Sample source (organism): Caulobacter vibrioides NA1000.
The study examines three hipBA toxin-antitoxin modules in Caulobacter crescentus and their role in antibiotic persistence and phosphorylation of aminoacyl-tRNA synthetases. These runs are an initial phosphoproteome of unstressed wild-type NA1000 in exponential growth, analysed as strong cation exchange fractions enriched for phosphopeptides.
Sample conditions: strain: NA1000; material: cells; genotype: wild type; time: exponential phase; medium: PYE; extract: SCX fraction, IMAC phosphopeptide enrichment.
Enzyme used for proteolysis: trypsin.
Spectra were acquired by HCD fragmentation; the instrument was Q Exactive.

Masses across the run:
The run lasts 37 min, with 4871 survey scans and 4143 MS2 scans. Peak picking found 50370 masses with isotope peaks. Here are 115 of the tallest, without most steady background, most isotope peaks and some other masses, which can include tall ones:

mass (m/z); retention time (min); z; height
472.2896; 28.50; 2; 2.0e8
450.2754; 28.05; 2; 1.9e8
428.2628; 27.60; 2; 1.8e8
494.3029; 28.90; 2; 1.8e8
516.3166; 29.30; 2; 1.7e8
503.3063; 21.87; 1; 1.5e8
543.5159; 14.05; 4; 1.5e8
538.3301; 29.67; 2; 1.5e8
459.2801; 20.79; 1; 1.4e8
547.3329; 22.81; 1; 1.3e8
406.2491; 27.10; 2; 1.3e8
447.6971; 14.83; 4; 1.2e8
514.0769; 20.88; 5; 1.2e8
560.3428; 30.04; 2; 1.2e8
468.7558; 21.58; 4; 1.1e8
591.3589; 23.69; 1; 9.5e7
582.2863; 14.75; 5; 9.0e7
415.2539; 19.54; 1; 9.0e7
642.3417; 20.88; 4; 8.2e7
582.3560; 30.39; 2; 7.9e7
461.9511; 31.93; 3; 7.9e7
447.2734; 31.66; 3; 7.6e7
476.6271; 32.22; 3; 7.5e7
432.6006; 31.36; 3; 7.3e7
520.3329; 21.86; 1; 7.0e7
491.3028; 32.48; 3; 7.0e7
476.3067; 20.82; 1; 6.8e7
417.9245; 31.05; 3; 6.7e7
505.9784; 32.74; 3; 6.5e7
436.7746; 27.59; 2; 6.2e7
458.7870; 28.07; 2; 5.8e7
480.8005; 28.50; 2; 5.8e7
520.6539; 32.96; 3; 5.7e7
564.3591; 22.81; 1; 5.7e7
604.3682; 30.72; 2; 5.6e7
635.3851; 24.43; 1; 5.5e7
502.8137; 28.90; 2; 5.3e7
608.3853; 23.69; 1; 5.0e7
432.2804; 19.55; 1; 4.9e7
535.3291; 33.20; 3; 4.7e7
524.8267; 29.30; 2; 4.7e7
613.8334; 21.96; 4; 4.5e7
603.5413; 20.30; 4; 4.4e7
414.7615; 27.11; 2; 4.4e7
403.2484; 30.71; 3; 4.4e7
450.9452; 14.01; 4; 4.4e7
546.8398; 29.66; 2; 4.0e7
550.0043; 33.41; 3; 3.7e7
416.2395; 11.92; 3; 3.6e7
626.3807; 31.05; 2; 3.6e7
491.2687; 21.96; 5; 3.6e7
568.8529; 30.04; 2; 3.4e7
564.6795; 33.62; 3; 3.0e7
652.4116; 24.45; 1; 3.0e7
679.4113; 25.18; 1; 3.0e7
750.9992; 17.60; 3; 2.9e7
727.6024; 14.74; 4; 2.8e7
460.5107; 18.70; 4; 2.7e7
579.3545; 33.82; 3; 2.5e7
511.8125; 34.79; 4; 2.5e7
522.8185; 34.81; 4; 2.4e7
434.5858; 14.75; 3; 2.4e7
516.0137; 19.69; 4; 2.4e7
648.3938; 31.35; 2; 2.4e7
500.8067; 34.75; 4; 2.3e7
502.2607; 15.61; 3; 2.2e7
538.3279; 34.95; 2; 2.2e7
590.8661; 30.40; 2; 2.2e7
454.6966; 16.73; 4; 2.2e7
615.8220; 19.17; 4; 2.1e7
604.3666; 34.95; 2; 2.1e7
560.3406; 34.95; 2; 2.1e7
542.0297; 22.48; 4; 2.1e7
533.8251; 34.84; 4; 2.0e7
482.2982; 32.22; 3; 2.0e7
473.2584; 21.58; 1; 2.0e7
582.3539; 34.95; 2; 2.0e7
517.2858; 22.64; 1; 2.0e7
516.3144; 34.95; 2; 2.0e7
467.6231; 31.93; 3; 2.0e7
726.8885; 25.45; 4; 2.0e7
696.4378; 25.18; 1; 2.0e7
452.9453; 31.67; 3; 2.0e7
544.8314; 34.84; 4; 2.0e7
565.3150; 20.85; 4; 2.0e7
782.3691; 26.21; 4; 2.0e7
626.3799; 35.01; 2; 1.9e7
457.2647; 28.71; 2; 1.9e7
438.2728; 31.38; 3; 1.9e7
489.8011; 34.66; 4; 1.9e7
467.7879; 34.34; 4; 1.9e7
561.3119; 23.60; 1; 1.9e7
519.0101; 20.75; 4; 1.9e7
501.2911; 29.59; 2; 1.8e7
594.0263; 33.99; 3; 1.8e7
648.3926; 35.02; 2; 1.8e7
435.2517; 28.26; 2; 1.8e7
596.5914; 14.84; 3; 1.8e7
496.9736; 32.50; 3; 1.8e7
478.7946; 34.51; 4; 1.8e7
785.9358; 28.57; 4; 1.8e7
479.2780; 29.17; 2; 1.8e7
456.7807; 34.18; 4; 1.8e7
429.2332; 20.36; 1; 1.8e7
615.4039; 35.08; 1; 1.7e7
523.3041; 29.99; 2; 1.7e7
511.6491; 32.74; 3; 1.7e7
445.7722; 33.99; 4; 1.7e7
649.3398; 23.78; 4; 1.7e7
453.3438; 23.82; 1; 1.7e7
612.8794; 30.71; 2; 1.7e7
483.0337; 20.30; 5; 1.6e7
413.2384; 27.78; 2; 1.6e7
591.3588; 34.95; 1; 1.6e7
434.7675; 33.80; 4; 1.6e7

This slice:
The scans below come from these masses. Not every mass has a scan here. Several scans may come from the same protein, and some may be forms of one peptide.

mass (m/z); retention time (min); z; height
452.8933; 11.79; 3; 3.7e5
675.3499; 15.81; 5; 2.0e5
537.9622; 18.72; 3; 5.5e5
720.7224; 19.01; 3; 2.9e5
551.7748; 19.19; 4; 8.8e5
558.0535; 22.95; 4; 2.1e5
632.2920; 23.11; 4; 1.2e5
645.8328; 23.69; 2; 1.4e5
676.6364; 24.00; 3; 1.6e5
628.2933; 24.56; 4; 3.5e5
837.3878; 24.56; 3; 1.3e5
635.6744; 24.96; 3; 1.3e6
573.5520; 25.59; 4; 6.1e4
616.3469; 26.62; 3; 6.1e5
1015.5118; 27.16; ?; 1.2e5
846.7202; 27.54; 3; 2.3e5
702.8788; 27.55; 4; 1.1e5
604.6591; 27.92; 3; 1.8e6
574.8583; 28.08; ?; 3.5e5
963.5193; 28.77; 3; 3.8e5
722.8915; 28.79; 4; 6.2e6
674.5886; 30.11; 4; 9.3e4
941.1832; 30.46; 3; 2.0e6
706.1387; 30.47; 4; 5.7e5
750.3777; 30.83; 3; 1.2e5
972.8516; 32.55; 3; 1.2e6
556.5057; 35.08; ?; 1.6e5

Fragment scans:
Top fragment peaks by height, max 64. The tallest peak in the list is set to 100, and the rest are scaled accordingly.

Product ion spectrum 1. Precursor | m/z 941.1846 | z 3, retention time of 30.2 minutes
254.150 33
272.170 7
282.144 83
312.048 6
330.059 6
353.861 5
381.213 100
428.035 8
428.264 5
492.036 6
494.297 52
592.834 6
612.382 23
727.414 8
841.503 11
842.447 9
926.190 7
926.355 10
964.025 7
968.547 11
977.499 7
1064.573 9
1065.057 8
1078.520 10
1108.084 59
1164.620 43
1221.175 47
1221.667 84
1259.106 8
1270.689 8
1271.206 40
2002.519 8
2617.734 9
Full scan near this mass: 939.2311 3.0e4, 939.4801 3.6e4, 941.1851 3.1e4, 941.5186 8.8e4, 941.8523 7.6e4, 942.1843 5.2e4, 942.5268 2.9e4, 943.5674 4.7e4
Peak identities: 254.15 [a3+] | 272.17 [y2+] | 282.14 [b3+] | 381.21 [b4+] | 428.26 [y4+] | 494.30 [b5+] | 612.38 [y6+] | 727.41 [y7+] | 842.45 [b16++] | 964.03 [y18++] | 968.55 [y9+] | 1064.57 [y20++] | 1108.08 [y21++] | 1164.62 [y22++] | 1221.18 [y23++] | 1221.67 [y23++ iso1] | 1270.69 [y24++]
Interpretation: (+27.99)-GPVVLISNSPRPSHDVVAQLDALGVPR
Estimated probability: 0.40
Other possibilities: none close
Protein: HAD superfamily sugar phosphatase (CCNA_00742, A0A0H3C7P2), if the peptide is right

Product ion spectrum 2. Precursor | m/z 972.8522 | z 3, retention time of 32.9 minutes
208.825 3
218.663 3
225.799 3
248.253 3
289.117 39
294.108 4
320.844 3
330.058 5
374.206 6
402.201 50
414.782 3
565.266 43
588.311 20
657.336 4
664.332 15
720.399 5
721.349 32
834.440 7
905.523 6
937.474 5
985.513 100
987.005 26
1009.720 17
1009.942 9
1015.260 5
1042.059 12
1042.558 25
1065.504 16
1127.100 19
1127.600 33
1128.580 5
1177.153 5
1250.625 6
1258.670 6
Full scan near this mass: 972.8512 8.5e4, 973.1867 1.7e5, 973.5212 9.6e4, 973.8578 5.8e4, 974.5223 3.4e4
Peak identities: 289.12 [b2+] | 374.21 [a3+] | 402.20 [b3+] | 565.27 [b4+] | 588.31 [y6+] | 664.33 [b5+] | 721.35 [b6+] | 834.44 [b7+] | 985.51 [y20++] | 1042.06 [y21++] | 1042.56 [y21++ iso1] | 1065.50 [y10+] | 1127.10 [y23++] | 1127.60 [y23++ iso1] | 1250.63 [y12+]
Interpretation: (+27.99)-YPIYVGLLPPAAQAALGKPHQDGVGAER
Estimated probability: 0.40
Other possibilities: none close
Protein: Arginine N-succinyltransferase, beta chain (CCNA_00617, A0A0H3C7E0), if the peptide is right

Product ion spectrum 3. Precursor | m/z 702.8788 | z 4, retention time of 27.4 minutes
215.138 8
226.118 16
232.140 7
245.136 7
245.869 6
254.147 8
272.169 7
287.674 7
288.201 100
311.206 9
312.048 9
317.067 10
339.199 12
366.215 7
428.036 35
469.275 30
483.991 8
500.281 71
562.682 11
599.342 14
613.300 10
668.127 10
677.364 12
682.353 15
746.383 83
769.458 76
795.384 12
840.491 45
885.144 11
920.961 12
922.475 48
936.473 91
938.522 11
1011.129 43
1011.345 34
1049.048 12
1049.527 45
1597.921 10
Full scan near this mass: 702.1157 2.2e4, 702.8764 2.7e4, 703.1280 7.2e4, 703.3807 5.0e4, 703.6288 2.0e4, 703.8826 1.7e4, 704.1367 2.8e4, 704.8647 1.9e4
Peak identities: 226.12 [int. QP] | 288.20 [y2+] | 339.20 [int. PAGL] | 469.28 [y9++] | 500.28 [y4+] | 599.34 [y5+] | 682.35 [b14++] | 746.38 [b15++] | 769.46 [y7+] | 840.49 [y8+] | 936.47 [b18++]
Interpretation: ASGGDAIARPVRPDQPPWPAGLVPDLR
Estimated probability: 0.90
Other possibilities: none close
Protein: Phospholipase D (CCNA_00556, A0A0H3C739)

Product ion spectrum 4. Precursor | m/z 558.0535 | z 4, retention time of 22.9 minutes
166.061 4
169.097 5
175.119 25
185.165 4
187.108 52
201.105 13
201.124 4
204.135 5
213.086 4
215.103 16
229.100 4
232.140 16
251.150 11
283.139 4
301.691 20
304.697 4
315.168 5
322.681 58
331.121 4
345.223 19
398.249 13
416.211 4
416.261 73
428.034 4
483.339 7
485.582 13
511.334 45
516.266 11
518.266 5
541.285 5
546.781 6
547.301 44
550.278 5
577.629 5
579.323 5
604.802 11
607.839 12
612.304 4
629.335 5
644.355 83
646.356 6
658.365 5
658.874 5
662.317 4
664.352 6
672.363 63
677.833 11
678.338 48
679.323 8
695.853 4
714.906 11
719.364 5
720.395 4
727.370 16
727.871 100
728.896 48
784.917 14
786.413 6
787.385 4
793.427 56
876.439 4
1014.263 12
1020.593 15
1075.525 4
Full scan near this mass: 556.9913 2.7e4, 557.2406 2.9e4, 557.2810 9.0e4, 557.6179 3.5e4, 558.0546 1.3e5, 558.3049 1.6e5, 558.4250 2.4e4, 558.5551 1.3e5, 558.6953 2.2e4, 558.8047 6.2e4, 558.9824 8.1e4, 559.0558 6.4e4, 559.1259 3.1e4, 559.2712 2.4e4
Peak identities: 169.10 [int. PA] | 175.12 [y1+] | 201.11 [int. PM-CO] | 229.10 [int. PM] | 232.14 [y2+] | 283.14 [int. PAN] | 304.70 [b6++] | 322.68 [y6++] | 345.22 [y3+] | 398.25 [b4+] | 416.26 [y4+] | 483.34 [a5+] | 511.33 [b5+] | 547.30 [y5+] | 579.32 [b11++] | 607.84 [b12++] | 644.36 [y6+] | 662.32 [y12++] | 672.36 [b13++] | 720.40 [b14-NH3++] | 728.90 [b14++] | 784.92 [b15-NH3++] | 793.43 [b15++] | 1020.59 [b10+]
Interpretation: GRAIIPANINHGELEPMAIGR
Estimated probability: 0.99
Other possibilities: none close
Protein: Phosphomethylpyrimidine synthase (thiC, B8GX84)

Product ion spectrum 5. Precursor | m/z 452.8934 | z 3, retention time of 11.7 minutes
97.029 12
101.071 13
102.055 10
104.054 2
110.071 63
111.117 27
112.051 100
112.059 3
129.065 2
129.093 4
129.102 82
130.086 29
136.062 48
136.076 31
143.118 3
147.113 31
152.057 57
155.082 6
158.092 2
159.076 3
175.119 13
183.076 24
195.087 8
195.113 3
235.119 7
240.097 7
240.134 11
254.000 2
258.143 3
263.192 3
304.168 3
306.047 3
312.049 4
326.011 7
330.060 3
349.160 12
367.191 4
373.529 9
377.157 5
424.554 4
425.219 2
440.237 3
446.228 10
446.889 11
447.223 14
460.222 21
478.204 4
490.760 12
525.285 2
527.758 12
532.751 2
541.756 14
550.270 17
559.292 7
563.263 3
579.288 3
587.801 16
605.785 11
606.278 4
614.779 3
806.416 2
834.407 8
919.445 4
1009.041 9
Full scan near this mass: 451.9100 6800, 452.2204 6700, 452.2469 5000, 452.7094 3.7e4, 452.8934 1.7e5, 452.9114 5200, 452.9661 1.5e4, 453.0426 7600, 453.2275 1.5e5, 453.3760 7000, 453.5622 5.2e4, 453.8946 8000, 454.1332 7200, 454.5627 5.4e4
Peak identities: 101.07 [Q immonium] | 102.06 [E immonium] | 110.07 [H immonium] | 129.10 [y1-H2O+] | 130.09 [y1-NH3+] | 136.08 [Y immonium] | 147.11 [y1+] | 155.08 [a2+] | 183.08 [b2+] | 240.10 [b3+] | 258.14 [y2-NH3+] | 349.16 [a4+] | 367.19 [b7++] | 377.16 [b4+] | 424.55 [y11+++] | 440.24 [y7++] | 446.89 [p-H2O+++] | 447.22 [p-NH3+++] | 460.22 [b9++] | 478.20 [b5+] | 490.76 [y8++] | 532.75 [b10-H2O++] | 541.76 [b10++] | 559.29 [y9++] | 579.29 [y10-NH3++] | 587.80 [y10++] | 605.79 [b11++] | 919.45 [b9+]
Interpretation: (+27.99)-GPGHTVRGEYQK
Estimated probability: 0.85
Other possibilities: none close
Protein: Ketol-acid reductoisomerase (NADP(+)) (ilvC, B8GXW2)

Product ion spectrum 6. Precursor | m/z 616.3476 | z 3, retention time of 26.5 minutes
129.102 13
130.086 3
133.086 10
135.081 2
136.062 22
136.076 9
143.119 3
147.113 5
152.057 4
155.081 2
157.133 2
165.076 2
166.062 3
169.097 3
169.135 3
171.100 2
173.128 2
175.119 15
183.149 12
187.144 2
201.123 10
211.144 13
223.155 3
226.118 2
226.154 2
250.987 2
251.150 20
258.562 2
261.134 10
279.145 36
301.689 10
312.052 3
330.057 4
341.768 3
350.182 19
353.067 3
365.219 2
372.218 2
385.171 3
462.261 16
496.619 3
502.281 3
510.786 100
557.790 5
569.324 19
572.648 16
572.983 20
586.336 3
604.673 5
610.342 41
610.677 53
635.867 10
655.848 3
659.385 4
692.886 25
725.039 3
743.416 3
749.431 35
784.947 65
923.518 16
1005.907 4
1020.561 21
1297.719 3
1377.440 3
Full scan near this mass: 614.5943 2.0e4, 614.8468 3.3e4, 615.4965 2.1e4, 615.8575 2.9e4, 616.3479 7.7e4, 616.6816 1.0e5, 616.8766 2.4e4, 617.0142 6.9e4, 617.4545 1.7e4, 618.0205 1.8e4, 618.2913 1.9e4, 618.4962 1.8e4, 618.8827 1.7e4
Peak identities: none
Interpretation: none found

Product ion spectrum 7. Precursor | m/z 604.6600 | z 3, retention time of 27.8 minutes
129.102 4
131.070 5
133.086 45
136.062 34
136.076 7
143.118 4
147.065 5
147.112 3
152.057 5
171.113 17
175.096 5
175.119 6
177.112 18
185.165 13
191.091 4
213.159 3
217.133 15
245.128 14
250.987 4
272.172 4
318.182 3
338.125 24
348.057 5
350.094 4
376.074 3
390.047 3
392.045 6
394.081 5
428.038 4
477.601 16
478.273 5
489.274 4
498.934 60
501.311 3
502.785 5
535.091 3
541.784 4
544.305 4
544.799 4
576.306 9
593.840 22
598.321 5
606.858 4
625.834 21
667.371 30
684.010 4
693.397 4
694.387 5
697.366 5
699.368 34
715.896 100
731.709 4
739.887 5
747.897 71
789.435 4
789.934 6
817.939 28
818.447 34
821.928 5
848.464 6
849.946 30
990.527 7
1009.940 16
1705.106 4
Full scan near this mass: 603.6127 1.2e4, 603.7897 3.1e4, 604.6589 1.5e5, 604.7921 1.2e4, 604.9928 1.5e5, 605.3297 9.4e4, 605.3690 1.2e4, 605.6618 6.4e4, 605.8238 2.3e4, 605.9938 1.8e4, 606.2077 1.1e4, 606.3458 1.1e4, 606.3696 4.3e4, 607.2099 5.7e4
Peak identities: 136.08 [Y immonium] | 143.12 [a2+] | 171.11 [b2+] | 175.12 [y1+] | 318.18 [b3+] | 498.93 [y13+++] | 501.31 [y5+] | 502.79 [y9++] | 544.31 [y10-CH4SO++] | 576.31 [y10++] | 593.84 [y11-CH4SO++] | 625.83 [y11++] | 667.37 [y12-CH4SO++] | 699.37 [y12++] | 715.90 [y13-CH4SO++] | 747.90 [y13++] | 817.94 [y15-CH4SO++] | 818.45 [y15-CH4SO++ iso1] | 848.46 [y8+] | 849.95 [y15++]
Interpretation: IGFPFVM(+15.99)RPSYVLGGR
Estimated probability: 0.99
Other possibilities: none close
Protein: Carbamoyl phosphate synthase large chain (carB, Q9A4D6)

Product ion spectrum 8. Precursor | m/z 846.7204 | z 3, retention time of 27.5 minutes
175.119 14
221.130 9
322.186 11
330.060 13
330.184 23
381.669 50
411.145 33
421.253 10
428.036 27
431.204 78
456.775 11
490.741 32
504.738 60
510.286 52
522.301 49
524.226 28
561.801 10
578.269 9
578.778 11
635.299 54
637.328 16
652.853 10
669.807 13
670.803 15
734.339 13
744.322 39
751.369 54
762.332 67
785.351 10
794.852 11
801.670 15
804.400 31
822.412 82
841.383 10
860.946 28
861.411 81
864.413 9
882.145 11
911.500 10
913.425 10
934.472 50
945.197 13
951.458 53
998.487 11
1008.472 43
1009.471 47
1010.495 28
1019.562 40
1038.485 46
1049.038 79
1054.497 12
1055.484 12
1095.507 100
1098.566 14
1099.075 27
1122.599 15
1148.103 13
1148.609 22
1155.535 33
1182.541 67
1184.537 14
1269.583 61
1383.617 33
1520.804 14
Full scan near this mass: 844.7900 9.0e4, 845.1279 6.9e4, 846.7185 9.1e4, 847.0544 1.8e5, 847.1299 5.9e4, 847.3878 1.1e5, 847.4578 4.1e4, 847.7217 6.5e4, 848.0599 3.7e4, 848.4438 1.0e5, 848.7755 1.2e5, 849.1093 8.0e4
Peak identities: 175.12 [y1+] | 322.19 [y2+] | 381.67 [b7++] | 411.15 [b4+] | 421.25 [y3+] | 431.20 [b8++] | 504.74 [b9++] | 522.30 [y4+] | 524.23 [b5+] | 578.27 [b10++] | 635.30 [b11++] | 637.33 [y5+] | 669.81 [b12-H2O++] | 734.34 [y6-NH3+] | 744.32 [b7-H2O+] | 751.37 [y6+] | 762.33 [b7+] | 785.35 [b15-H2O++] | 804.40 [y7-H2O+] | 822.41 [y7+] | 861.41 [b8+] | 951.46 [y8+] | 1008.47 [b9+] | 1009.47 [b9+ iso1] | 1038.49 [y9+] | 1055.48 [y19-H2O++] | 1095.51 [y10+] | 1155.54 [b10+] | 1182.54 [y11+] | 1269.58 [b11+] | 1383.62 [y13+]
Interpretation: (+27.99)-MGGHLTHVFFNSSGSEANDTVFR
Estimated probability: 0.90
Other possibilities: none close
Protein: Acetyl ornithine aminotransferase (CCNA_03233, A0A0H3CBV1)

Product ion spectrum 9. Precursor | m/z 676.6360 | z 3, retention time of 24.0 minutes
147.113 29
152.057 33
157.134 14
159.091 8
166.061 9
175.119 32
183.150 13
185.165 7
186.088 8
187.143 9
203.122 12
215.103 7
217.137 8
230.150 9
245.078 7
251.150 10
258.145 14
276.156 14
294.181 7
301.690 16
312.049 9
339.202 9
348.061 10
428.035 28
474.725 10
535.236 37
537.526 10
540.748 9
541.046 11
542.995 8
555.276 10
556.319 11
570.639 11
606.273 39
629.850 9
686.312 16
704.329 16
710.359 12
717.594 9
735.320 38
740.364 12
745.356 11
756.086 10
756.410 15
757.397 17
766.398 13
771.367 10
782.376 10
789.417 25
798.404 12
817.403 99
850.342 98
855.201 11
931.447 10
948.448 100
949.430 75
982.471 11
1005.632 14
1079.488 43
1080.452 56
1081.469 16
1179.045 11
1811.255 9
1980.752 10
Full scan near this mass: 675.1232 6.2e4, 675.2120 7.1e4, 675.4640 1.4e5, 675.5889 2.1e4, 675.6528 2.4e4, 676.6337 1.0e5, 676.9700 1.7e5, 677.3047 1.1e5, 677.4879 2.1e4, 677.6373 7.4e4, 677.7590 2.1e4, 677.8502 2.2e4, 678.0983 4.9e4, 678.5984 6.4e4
Peak identities: none
Interpretation: none found

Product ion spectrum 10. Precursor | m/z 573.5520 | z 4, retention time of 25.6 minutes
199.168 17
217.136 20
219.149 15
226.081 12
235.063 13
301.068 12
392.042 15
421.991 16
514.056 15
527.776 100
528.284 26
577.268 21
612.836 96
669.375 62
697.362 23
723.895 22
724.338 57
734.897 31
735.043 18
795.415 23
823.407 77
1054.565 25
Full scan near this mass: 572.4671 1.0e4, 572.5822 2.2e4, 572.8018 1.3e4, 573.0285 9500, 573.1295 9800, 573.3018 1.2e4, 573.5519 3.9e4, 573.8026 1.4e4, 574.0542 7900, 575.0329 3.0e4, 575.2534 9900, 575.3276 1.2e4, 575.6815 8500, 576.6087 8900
Peak identities: 527.78 [y9++] | 577.27 [b5+] | 612.84 [y11++] | 669.38 [y12++] | 724.34 [b6+] | 734.90 [y13++] | 795.42 [a7+] | 823.41 [b7+] | 1054.57 [y9+]
Interpretation: FRSGEFVMIGLPPREELGEK
Estimated probability: 0.90
Other possibilities: none close
Protein: ferredoxin--NADP(+) reductase (CCNA_03314, A0A0H3CCT2)

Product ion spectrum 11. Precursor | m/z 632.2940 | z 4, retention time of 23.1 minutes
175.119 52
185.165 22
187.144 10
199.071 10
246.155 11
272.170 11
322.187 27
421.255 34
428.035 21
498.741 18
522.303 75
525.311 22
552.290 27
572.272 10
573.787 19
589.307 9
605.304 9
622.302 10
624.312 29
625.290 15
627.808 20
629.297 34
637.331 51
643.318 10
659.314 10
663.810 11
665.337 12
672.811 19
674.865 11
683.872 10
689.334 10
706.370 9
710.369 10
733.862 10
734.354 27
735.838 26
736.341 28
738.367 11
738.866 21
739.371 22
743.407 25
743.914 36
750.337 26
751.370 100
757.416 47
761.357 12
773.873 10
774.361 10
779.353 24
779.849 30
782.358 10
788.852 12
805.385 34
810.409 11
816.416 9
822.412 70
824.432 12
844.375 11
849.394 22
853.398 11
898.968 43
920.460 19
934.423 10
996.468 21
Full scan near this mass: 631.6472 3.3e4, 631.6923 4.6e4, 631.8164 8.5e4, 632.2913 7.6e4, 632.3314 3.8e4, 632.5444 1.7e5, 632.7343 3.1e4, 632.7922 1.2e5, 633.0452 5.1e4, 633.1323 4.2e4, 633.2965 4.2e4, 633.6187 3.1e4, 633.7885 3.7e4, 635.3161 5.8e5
Relative to scan 8, this peptide measures about 11.99 Da lighter. Recurring here: that scan's y1+, y2+, y3+, y4+, y5+, y6+ and y7+. Moved by the same mass, divided by the ion's charge: that scan's b7+ to 750.34, b9+ to 996.47, b9++ to 498.74, b10++ to 572.27, b11++ to 629.30.
Peak identities: 175.12 [y1+] | 322.19 [y2+] | 421.26 [y3+] | 498.74 [b9++] | 522.30 [y4+] | 572.27 [b10++] | 629.30 [b11++] | 637.33 [y5+] | 663.81 [b12-H2O++] | 672.81 [b12++] | 734.35 [y6-NH3+] | 735.84 [b14-H2O++] | 736.34 [b14-H2O++ iso1] | 750.34 [b7+] | 751.37 [y6+] | 779.35 [b15-H2O++] | 779.85 [b15-NH3++] | 805.39 [y7-NH3+] | 822.41 [y7+] | 844.38 [b16-NH3++] | 849.39 [b8+] | 934.42 [y8-NH3+] | 996.47 [b9+]
Interpretation: M(+15.99)GGHLTHVFFNSSGSEANDTVFR
Estimated probability: 0.98
Other possibilities: none close
Protein: Acetyl ornithine aminotransferase (CCNA_03233, A0A0H3CBV1)

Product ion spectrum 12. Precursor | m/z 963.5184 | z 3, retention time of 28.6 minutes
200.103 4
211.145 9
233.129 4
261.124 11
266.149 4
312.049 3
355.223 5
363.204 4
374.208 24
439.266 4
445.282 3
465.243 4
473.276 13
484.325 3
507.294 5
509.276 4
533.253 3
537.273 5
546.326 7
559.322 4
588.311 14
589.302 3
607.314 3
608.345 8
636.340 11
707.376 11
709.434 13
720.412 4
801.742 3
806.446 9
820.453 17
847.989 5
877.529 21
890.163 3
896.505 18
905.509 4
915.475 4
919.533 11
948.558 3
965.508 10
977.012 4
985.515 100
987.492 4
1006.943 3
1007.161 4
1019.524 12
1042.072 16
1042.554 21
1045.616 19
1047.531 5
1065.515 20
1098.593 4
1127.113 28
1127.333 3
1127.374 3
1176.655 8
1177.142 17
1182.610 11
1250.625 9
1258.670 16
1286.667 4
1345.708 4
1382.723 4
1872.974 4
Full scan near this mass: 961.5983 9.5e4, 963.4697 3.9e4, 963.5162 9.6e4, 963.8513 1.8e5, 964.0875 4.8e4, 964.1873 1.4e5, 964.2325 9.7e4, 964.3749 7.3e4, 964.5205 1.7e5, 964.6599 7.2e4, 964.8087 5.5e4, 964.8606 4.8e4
Peak identities: 200.10 [int. AQ] | 211.15 [int. PI] | 233.13 [a2+] | 261.12 [b2+] | 266.15 [y5++] | 374.21 [b3+] | 473.28 [int. PIYV] | 509.28 [a4+] | 533.25 [y10++] | 537.27 [b4+] | 588.31 [y6+] | 608.35 [a5+] | 636.34 [b5+] | 806.45 [b7+] | 919.53 [b8+] | 977.01 [y20-NH3++] | 985.52 [y20++] | 1042.07 [y21++] | 1065.52 [y10+] | 1098.59 [y22++] | 1127.11 [y23++] | 1176.66 [y24++] | 1250.63 [y12+] | 1345.71 [y13-H2O+] | 1872.97 [y19+]
Interpretation: YPIYVGLLPPAAQAALGKPHQDGVGAER
Estimated probability: 0.90
Other possibilities: none close
Protein: Arginine N-succinyltransferase, beta chain (CCNA_00617, A0A0H3C7E0)

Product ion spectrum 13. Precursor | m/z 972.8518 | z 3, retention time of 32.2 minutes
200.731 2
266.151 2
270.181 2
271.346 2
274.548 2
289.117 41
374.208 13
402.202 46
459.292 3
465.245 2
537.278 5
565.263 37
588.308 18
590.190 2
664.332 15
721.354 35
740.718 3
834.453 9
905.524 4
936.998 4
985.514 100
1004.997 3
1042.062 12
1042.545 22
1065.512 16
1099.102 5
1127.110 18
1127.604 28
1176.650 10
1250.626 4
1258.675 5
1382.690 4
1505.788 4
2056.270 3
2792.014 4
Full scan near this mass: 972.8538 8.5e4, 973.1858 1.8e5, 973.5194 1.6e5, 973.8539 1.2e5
Peak identities: 266.15 [y5++] | 270.18 [int. VGL] | 289.12 [b2+] | 374.21 [a3+] | 402.20 [b3+] | 465.25 [int. PPAAQ] | 565.26 [b4+] | 588.31 [y6+] | 664.33 [b5+] | 721.35 [b6+] | 834.45 [b7+] | 937.00 [y19++] | 985.51 [y20++] | 1042.06 [y21++] | 1065.51 [y10+] | 1099.10 [b21-NH3++] | 1127.11 [y23++] | 1127.60 [y23++ iso1] | 1176.65 [y24++] | 1250.63 [y12+] | 1505.79 [y15+]
Interpretation: (+27.99)-YPIYVGLLPPAAQAALGKPHQDGVGAER
Estimated probability: 0.40
Other possibilities: none close
Protein: Arginine N-succinyltransferase, beta chain (CCNA_00617, A0A0H3C7E0), if the peptide is right

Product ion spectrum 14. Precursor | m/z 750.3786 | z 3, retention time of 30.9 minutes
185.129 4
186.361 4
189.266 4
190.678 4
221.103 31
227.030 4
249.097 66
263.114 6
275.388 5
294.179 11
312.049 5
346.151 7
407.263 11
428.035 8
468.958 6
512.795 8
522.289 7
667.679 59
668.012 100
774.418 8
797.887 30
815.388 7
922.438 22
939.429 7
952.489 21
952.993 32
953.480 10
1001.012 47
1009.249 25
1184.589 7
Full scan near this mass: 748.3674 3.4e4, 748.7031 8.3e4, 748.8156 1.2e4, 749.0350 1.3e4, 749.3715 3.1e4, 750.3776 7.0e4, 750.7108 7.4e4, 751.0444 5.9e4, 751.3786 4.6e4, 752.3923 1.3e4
Peak identities: 221.10 [a2+] | 249.10 [b2+] | 294.18 [y2+] | 346.15 [b3+] | 407.26 [y3+] | 522.29 [y4+] | 667.68 [y17+++] | 668.01 [y17+++ iso1] | 952.49 [y16++] | 952.99 [y16++ iso1] | 1001.01 [y17++]
Interpretation: (-17.03)-QHPPMEGWIQRDVAVDLFK
Estimated probability: 0.90
Other possibilities: none close
Protein: M28-family zinc peptidase (CCNA_03205, A0A0H3CE84)

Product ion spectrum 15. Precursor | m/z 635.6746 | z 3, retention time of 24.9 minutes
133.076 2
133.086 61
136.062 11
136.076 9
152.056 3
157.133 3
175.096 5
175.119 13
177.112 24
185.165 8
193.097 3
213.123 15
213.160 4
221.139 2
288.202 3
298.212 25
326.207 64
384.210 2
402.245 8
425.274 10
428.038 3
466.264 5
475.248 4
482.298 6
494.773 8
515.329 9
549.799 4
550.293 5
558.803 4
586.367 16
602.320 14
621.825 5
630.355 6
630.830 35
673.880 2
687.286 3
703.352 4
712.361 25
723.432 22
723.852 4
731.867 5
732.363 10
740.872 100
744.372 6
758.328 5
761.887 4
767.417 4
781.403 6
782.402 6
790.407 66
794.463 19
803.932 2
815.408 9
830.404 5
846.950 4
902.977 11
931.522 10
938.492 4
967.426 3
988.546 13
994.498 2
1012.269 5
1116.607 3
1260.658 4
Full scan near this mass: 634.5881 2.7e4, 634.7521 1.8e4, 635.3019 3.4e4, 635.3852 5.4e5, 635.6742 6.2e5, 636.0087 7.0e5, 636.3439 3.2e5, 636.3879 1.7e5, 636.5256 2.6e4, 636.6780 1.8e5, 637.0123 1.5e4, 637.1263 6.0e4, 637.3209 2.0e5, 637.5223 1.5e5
Peak identities: 136.08 [Y immonium] | 175.12 [y1+] | 185.17 [int. IV-CO] | 213.12 [b2+] | 213.16 [int. IV] | 288.20 [y2+] | 298.21 [a3+] | 326.21 [b3+] | 402.25 [y3+] | 425.27 [b4+] | 466.26 [y8++] | 482.30 [b5+] | 494.77 [y9++] | 515.33 [y4+] | 550.29 [y10-NH3++] | 558.80 [y10++] | 586.37 [y5+] | 602.32 [y11++] | 621.83 [y12-H2O++] | 630.83 [y12++] | 703.35 [y13-H2O++] | 712.36 [y13++] | 723.43 [y6+] | 731.87 [y14-H2O++] | 732.36 [y14-NH3++] | 740.87 [y14++] | 781.40 [y15-H2O++] | 790.41 [y15++] | 794.46 [y7+] | 846.95 [y16++] | 931.52 [y8+] | 988.55 [y9+] | 1116.61 [y10+] | 1260.66 [y12+]
Interpretation: (+27.99)-IAIVGYGSQGHAHALNLR
Estimated probability: 0.90
Other possibilities: none close
Protein: Ketol-acid reductoisomerase (NADP(+)) (ilvC, B8GXW2)

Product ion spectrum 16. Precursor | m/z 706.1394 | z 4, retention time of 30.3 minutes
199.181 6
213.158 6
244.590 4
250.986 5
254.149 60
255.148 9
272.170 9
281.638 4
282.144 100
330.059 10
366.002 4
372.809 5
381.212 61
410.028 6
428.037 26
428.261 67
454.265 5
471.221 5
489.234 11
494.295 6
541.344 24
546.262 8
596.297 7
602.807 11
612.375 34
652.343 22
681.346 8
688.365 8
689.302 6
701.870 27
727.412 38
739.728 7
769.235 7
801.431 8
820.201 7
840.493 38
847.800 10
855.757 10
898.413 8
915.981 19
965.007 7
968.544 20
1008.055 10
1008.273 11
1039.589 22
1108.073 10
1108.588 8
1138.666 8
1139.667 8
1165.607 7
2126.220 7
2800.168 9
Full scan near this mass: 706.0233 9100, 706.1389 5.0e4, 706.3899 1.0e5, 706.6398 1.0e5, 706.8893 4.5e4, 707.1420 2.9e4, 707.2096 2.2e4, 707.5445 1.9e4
Peak identities: 213.16 [int. VL] | 254.15 [a3+] | 255.15 [y2-NH3+] | 272.17 [y2+] | 282.14 [b3+] | 381.21 [b4+] | 428.26 [y4+] | 494.30 [b5+] | 541.34 [y5+] | 612.38 [y6+] | 701.87 [p-NH3++++] | 727.41 [y7+] | 840.49 [y8+] | 968.54 [y9+] | 1039.59 [y10+] | 1108.07 [y21++] | 1138.67 [y11+] | 1139.67 [y11+ iso1]
Interpretation: (+27.99)-GPVVLISNSPRPSHDVVAQLDALGVPR
Estimated probability: 0.85
Other possibilities: none close
Protein: HAD superfamily sugar phosphatase (CCNA_00742, A0A0H3C7P2)

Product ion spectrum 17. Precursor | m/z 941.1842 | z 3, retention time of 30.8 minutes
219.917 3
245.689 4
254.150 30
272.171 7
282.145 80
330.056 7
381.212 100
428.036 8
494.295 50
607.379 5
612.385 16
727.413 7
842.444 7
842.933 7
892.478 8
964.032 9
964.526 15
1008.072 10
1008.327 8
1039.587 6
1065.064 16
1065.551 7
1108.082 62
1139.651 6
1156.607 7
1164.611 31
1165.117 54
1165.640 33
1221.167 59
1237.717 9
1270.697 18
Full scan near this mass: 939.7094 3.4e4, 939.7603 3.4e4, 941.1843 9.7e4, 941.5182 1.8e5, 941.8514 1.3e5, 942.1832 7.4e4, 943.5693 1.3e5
Peak identities: 254.15 [a3+] | 272.17 [y2+] | 282.15 [b3+] | 381.21 [b4+] | 494.30 [b5+] | 607.38 [b6+] | 612.39 [y6+] | 727.41 [y7+] | 842.44 [b16++] | 964.03 [y18++] | 964.53 [y18++ iso1] | 1039.59 [y10+] | 1108.08 [y21++] | 1164.61 [y22++] | 1165.12 [y22++ iso1] | 1221.17 [y23++] | 1237.72 [y12+] | 1270.70 [y24++]
Interpretation: (+27.99)-GPVVLISNSPRPSHDVVAQLDALGVPR
Estimated probability: 0.40
Other possibilities: none close
Protein: HAD superfamily sugar phosphatase (CCNA_00742, A0A0H3C7P2), if the peptide is right

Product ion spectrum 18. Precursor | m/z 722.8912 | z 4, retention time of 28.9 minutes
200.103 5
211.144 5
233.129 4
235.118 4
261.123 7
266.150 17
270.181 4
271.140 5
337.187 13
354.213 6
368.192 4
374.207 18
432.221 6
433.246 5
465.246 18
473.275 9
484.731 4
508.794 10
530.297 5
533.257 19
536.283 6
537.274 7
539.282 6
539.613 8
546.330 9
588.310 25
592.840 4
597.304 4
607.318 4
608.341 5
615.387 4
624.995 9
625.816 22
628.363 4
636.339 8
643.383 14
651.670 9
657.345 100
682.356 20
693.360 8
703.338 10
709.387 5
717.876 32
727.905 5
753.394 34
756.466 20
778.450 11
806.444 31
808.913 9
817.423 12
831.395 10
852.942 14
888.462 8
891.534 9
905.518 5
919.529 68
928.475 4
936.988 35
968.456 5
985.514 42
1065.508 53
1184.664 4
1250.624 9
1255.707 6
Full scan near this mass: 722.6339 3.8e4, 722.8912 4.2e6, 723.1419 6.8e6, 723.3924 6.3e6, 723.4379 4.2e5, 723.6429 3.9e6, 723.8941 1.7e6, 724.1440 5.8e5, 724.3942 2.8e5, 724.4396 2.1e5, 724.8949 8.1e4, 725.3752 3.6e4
Same neutral mass as scan 12, in a different charge state and at about the same time. Shared peaks include scan 12's b7+, b8+, y5++, y6+, y10+, y10++, y12+ and y20++.
Peak identities: 200.10 [int. AQ] | 211.14 [int. PI] | 233.13 [a2+] | 235.12 [int. PH] | 261.12 [b2+] | 266.15 [y5++] | 270.18 [int. VGL] | 271.14 [int. AAQ] | 337.19 [int. PPAA] | 368.19 [int. PAAQ] | 374.21 [b3+] | 432.22 [y4+] | 433.25 [int. IYVG] | 465.25 [int. PPAAQ] | 473.28 [int. PIYV] | 484.73 [y9++] | 530.30 [int. PIYVG] | 533.26 [y10++] | 536.28 [int. PPAAQA] | 537.27 [b4+] | 588.31 [y6+] | 597.30 [y11++] | 608.34 [a5+] | 625.00 [y19+++] | 625.82 [y12++] | 636.34 [b5+] | 643.38 [int. PIYVGL] | 657.35 [y20+++] | 682.36 [y13++] | 693.36 [b6+] | 703.34 [y7+] | 717.88 [y14++] | 753.39 [y15++] | 778.45 [a7+] | 806.44 [b7+] | 808.91 [y16-NH3++] | 817.42 [y16++] | 831.40 [y8+] | 852.94 [y17++] | 888.46 [y18++] | 891.53 [a8+] | 919.53 [b8+] | 928.48 [y19-NH3++] | 936.99 [y19++] | 968.46 [y9+] | 985.51 [y20++] | 1065.51 [y10+] | 1184.66 [b11+] | 1250.62 [y12+] | 1255.71 [b12+]
Interpretation: YPIYVGLLPPAAQAALGKPHQDGVGAER
Estimated probability: 0.98
Other possibilities: none close
Protein: Arginine N-succinyltransferase, beta chain (CCNA_00617, A0A0H3C7E0)

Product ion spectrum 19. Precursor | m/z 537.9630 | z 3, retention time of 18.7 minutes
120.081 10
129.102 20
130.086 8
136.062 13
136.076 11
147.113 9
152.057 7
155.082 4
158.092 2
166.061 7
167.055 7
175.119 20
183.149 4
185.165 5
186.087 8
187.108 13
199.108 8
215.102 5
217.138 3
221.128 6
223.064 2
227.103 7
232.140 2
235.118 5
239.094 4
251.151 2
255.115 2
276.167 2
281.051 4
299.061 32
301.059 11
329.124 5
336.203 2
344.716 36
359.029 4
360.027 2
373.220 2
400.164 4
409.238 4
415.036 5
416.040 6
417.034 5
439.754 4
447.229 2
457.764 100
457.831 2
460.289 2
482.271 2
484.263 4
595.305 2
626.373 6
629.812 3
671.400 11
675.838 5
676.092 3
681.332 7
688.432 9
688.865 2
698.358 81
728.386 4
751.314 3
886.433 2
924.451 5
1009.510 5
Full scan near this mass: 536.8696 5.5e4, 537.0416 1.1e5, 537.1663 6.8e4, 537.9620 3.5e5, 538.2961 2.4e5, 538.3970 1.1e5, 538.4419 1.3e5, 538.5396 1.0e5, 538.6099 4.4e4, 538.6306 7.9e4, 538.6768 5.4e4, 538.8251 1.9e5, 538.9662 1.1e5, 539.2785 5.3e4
Peak identities: 120.08 [F immonium] | 158.09 [y1-NH3+] | 175.12 [y1+] | 186.09 [int. QG] | 187.11 [int. VD-CO] | 199.11 [int. PE-CO] | 215.10 [int. VD] | 227.10 [int. PE] | 336.20 [y5-NH3++] | 344.72 [y5++] | 409.24 [y6++] | 457.76 [y7++] | 484.26 [b5+] | 671.40 [y5-NH3+] | 681.33 [b7-NH3+] | 688.43 [y5+] | 698.36 [b7+] | 728.39 [y13++] | 924.45 [b9+]
Interpretation: RAAQGVDPEPFLRR
Estimated probability: 0.90
Other possibilities: none close
Protein: site-specific DNA-methyltransferase (adenine-specific) (CCNA_00656, A0A0H3C6A9)

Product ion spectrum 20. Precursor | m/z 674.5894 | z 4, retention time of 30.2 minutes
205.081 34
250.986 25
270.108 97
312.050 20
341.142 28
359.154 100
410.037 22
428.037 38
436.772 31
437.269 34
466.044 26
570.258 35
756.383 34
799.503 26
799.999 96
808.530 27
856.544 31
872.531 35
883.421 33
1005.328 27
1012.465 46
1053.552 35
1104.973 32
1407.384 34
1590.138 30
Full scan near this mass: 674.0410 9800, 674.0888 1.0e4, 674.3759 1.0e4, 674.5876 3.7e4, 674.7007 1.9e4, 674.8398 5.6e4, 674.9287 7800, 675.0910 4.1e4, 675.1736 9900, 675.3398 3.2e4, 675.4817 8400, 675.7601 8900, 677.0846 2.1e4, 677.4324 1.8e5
Peak identities: 205.08 [y2+] | 270.11 [int. PGD] | 341.14 [y4-H2O+] | 359.15 [y4+] | 570.26 [b5+] | 883.42 [b8+] | 1012.47 [b9+]
Interpretation: MVMHALAEELAGPVHALSIHASAPGDA
Estimated probability: 0.60
Other possibilities: none close
Protein: BolA protein (CCNA_03106, A0A0H3CAS4), if the peptide is right

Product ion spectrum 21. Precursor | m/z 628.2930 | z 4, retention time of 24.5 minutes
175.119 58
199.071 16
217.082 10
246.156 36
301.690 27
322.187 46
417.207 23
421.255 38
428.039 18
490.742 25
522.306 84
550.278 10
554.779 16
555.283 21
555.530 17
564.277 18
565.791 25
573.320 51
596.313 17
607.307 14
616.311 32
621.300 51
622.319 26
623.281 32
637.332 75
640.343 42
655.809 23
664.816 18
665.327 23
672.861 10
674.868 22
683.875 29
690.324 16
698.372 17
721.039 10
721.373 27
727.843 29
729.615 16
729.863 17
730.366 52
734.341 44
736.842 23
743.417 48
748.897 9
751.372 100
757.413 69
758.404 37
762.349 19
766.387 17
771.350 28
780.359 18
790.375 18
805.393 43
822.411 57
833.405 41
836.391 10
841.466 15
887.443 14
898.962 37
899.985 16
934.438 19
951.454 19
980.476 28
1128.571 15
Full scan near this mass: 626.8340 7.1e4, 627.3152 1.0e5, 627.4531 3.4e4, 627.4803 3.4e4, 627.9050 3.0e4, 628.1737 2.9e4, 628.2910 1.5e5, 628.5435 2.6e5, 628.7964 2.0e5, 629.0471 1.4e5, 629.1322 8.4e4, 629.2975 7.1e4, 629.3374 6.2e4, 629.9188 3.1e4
Relative to scan 11, the neutral mass is about 16.00 Da lighter. Shared peaks include scan 11's y1+, y2+, y3+, y4+, y5+, y6+ and y7+. Shifted by that mass, divided by the ion's charge: scan 11's b7+ to 734.34, b8+ to 833.41, b9+ to 980.48, b9++ to 490.74, b10++ to 564.28.
Peak identities: 175.12 [y1+] | 199.07 [int. SE-H2O] | 217.08 [int. SE] | 322.19 [y2+] | 417.21 [b8++] | 421.26 [y3+] | 490.74 [b9++] | 522.31 [y4+] | 564.28 [b10++] | 621.30 [b11++] | 637.33 [y5+] | 655.81 [b12-H2O++] | 664.82 [b12++] | 727.84 [b14-H2O++] | 734.34 [b7+] | 736.84 [b14++] | 751.37 [y6+] | 771.35 [b15-H2O++] | 780.36 [b15++] | 805.39 [y7-NH3+] | 822.41 [y7+] | 833.41 [b8+] | 934.44 [y8-NH3+] | 951.45 [y8+] | 980.48 [b9+]
Interpretation: MGGHLTHVFFNSSGSEANDTVFR
Estimated probability: 0.99
Other possibilities: none close
Protein: Acetyl ornithine aminotransferase (CCNA_03233, A0A0H3CBV1)

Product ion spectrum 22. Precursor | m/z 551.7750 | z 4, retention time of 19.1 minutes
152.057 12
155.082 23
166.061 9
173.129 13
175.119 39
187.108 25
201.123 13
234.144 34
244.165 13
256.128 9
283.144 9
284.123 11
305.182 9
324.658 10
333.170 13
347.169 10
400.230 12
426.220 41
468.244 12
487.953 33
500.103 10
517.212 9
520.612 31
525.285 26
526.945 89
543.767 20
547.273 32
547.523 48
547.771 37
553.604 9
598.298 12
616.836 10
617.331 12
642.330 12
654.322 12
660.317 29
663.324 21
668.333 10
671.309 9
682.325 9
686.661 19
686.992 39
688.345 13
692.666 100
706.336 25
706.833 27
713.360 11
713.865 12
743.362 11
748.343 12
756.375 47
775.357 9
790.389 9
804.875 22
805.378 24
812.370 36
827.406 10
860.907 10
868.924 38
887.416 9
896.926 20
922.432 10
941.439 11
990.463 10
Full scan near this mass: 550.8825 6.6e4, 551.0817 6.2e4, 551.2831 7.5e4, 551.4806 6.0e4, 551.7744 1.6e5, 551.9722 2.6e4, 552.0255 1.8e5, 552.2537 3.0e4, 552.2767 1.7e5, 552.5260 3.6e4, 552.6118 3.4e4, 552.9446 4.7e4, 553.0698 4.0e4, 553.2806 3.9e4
Peak identities: 234.14 [y2+] | 284.12 [int. PGE] | 305.18 [y3+] | 347.17 [b7++] | 468.24 [y4+] | 547.27 [p-H2O++++] | 547.52 [p-NH3++++] | 547.77 [p-NH3++++ iso1] | 598.30 [y17+++] | 654.32 [y12-H2O++] | 660.32 [y19+++] | 663.32 [y12++] | 686.66 [b20+++] | 686.99 [b20+++ iso1] | 692.67 [y20+++] | 756.38 [y14++] | 812.37 [b16++] | 868.92 [b17++] | 896.93 [y17++] | 941.44 [b18-H2O++]
Interpretation: KPGESGHSVMERADAALYASK
Estimated probability: 0.99
Other possibilities: none close
Protein: diguanylate cyclase (dgcB, A0A0H3CAN8)

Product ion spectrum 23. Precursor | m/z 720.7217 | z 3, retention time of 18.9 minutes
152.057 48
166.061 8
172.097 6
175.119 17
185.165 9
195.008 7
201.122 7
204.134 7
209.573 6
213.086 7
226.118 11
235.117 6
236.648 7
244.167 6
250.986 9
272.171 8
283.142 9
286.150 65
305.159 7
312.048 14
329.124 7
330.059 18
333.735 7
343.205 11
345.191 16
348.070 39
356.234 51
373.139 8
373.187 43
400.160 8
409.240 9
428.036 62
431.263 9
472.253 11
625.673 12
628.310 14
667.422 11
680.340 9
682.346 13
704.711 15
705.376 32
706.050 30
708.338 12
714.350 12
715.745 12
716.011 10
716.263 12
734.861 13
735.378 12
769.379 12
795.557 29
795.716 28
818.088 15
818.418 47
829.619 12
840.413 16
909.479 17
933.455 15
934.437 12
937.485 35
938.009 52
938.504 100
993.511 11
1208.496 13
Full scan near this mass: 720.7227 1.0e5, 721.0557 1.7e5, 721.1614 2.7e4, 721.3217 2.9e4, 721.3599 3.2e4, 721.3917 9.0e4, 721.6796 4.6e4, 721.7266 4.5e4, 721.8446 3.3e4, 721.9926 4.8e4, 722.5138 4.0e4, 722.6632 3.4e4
Peak identities: 175.12 [y1+] | 286.15 [b2+] | 343.21 [y3+] | 356.23 [y6++] | 625.67 [y18+++] | 682.35 [b6+] | 909.48 [b17++] | 937.49 [b9+] | 938.01 [y18++] | 938.50 [y18++ iso1] | 993.51 [b19++]
Interpretation: (+42.01)-SRPPTTPSAPQTADLVRPAR
Estimated probability: 0.90
Other possibilities: none close
Protein: Arginine N-succinyltransferase, beta chain (CCNA_00617, A0A0H3C7E0)

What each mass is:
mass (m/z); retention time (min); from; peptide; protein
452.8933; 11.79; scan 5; (+27.99)-GPGHTVRGEYQK; ilvC
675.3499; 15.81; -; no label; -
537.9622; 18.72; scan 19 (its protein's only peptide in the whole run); RAAQGVDPEPFLRR; site-specific DNA-methyltransferase (adenine-specific) (A0A0H3C6A9) (rests on one peptide)
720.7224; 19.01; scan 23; (+42.01)-SRPPTTPSAPQTADLVRPAR; Arginine N-succinyltransferase, beta chain (A0A0H3C7E0)
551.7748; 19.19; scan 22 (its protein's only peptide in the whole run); KPGESGHSVMERADAALYASK; dgcB (rests on one peptide)
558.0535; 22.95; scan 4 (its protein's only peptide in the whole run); GRAIIPANINHGELEPMAIGR; thiC (rests on one peptide)
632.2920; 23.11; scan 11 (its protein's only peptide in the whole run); M(+15.99)GGHLTHVFFNSSGSEANDTVFR; Acetyl ornithine aminotransferase (A0A0H3CBV1) (rests on one peptide)
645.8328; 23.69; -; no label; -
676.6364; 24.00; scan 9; no label; -
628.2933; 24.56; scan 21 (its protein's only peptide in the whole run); MGGHLTHVFFNSSGSEANDTVFR; Acetyl ornithine aminotransferase (A0A0H3CBV1) (rests on one peptide)
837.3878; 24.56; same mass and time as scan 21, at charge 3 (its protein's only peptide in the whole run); MGGHLTHVFFNSSGSEANDTVFR; Acetyl ornithine aminotransferase (A0A0H3CBV1) (rests on one peptide)
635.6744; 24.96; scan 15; (+27.99)-IAIVGYGSQGHAHALNLR; ilvC
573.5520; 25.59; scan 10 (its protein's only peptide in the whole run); FRSGEFVMIGLPPREELGEK; ferredoxin--NADP(+) reductase (A0A0H3CCT2) (rests on one peptide)
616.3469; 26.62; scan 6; no label; -
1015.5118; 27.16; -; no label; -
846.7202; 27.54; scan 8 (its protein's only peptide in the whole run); (+27.99)-MGGHLTHVFFNSSGSEANDTVFR; Acetyl ornithine aminotransferase (A0A0H3CBV1) (rests on one peptide)
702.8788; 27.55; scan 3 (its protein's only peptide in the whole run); ASGGDAIARPVRPDQPPWPAGLVPDLR; Phospholipase D (A0A0H3C739) (rests on one peptide)
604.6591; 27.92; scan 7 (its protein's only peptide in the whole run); IGFPFVM(+15.99)RPSYVLGGR; carB (rests on one peptide)
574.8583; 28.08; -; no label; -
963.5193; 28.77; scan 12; YPIYVGLLPPAAQAALGKPHQDGVGAER; Arginine N-succinyltransferase, beta chain (A0A0H3C7E0)
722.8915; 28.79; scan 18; YPIYVGLLPPAAQAALGKPHQDGVGAER; Arginine N-succinyltransferase, beta chain (A0A0H3C7E0)
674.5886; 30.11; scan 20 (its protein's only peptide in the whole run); MVMHALAEELAGPVHALSIHASAPGDA (uncertain); BolA protein (A0A0H3CAS4), if the peptide is right (rests on one peptide)
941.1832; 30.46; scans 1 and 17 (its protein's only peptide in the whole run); (+27.99)-GPVVLISNSPRPSHDVVAQLDALGVPR (only a guess); HAD superfamily sugar phosphatase (A0A0H3C7P2), if the peptide is right (rests on one peptide)
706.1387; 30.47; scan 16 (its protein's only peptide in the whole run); (+27.99)-GPVVLISNSPRPSHDVVAQLDALGVPR; HAD superfamily sugar phosphatase (A0A0H3C7P2) (rests on one peptide)
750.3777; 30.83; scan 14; (-17.03)-QHPPMEGWIQRDVAVDLFK; M28-family zinc peptidase (A0A0H3CE84)
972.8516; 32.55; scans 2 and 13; (+27.99)-YPIYVGLLPPAAQAALGKPHQDGVGAER (only a guess); Arginine N-succinyltransferase, beta chain (A0A0H3C7E0), if the peptide is right
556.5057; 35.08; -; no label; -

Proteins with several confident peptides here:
- Scans 5 and 15: 2 peptides of Ketol-acid reductoisomerase (NADP(+)) (ilvC, B8GXW2). These scans cover residues 19-36 and 132-143 of its 339 residues.
- Scans 12, 18 and 23: 2 peptides of Arginine N-succinyltransferase, beta chain (CCNA_00617, A0A0H3C7E0). These scans cover residues 2-21 and 222-249 of its 347 residues. Scans 2 and 13 may belong here too.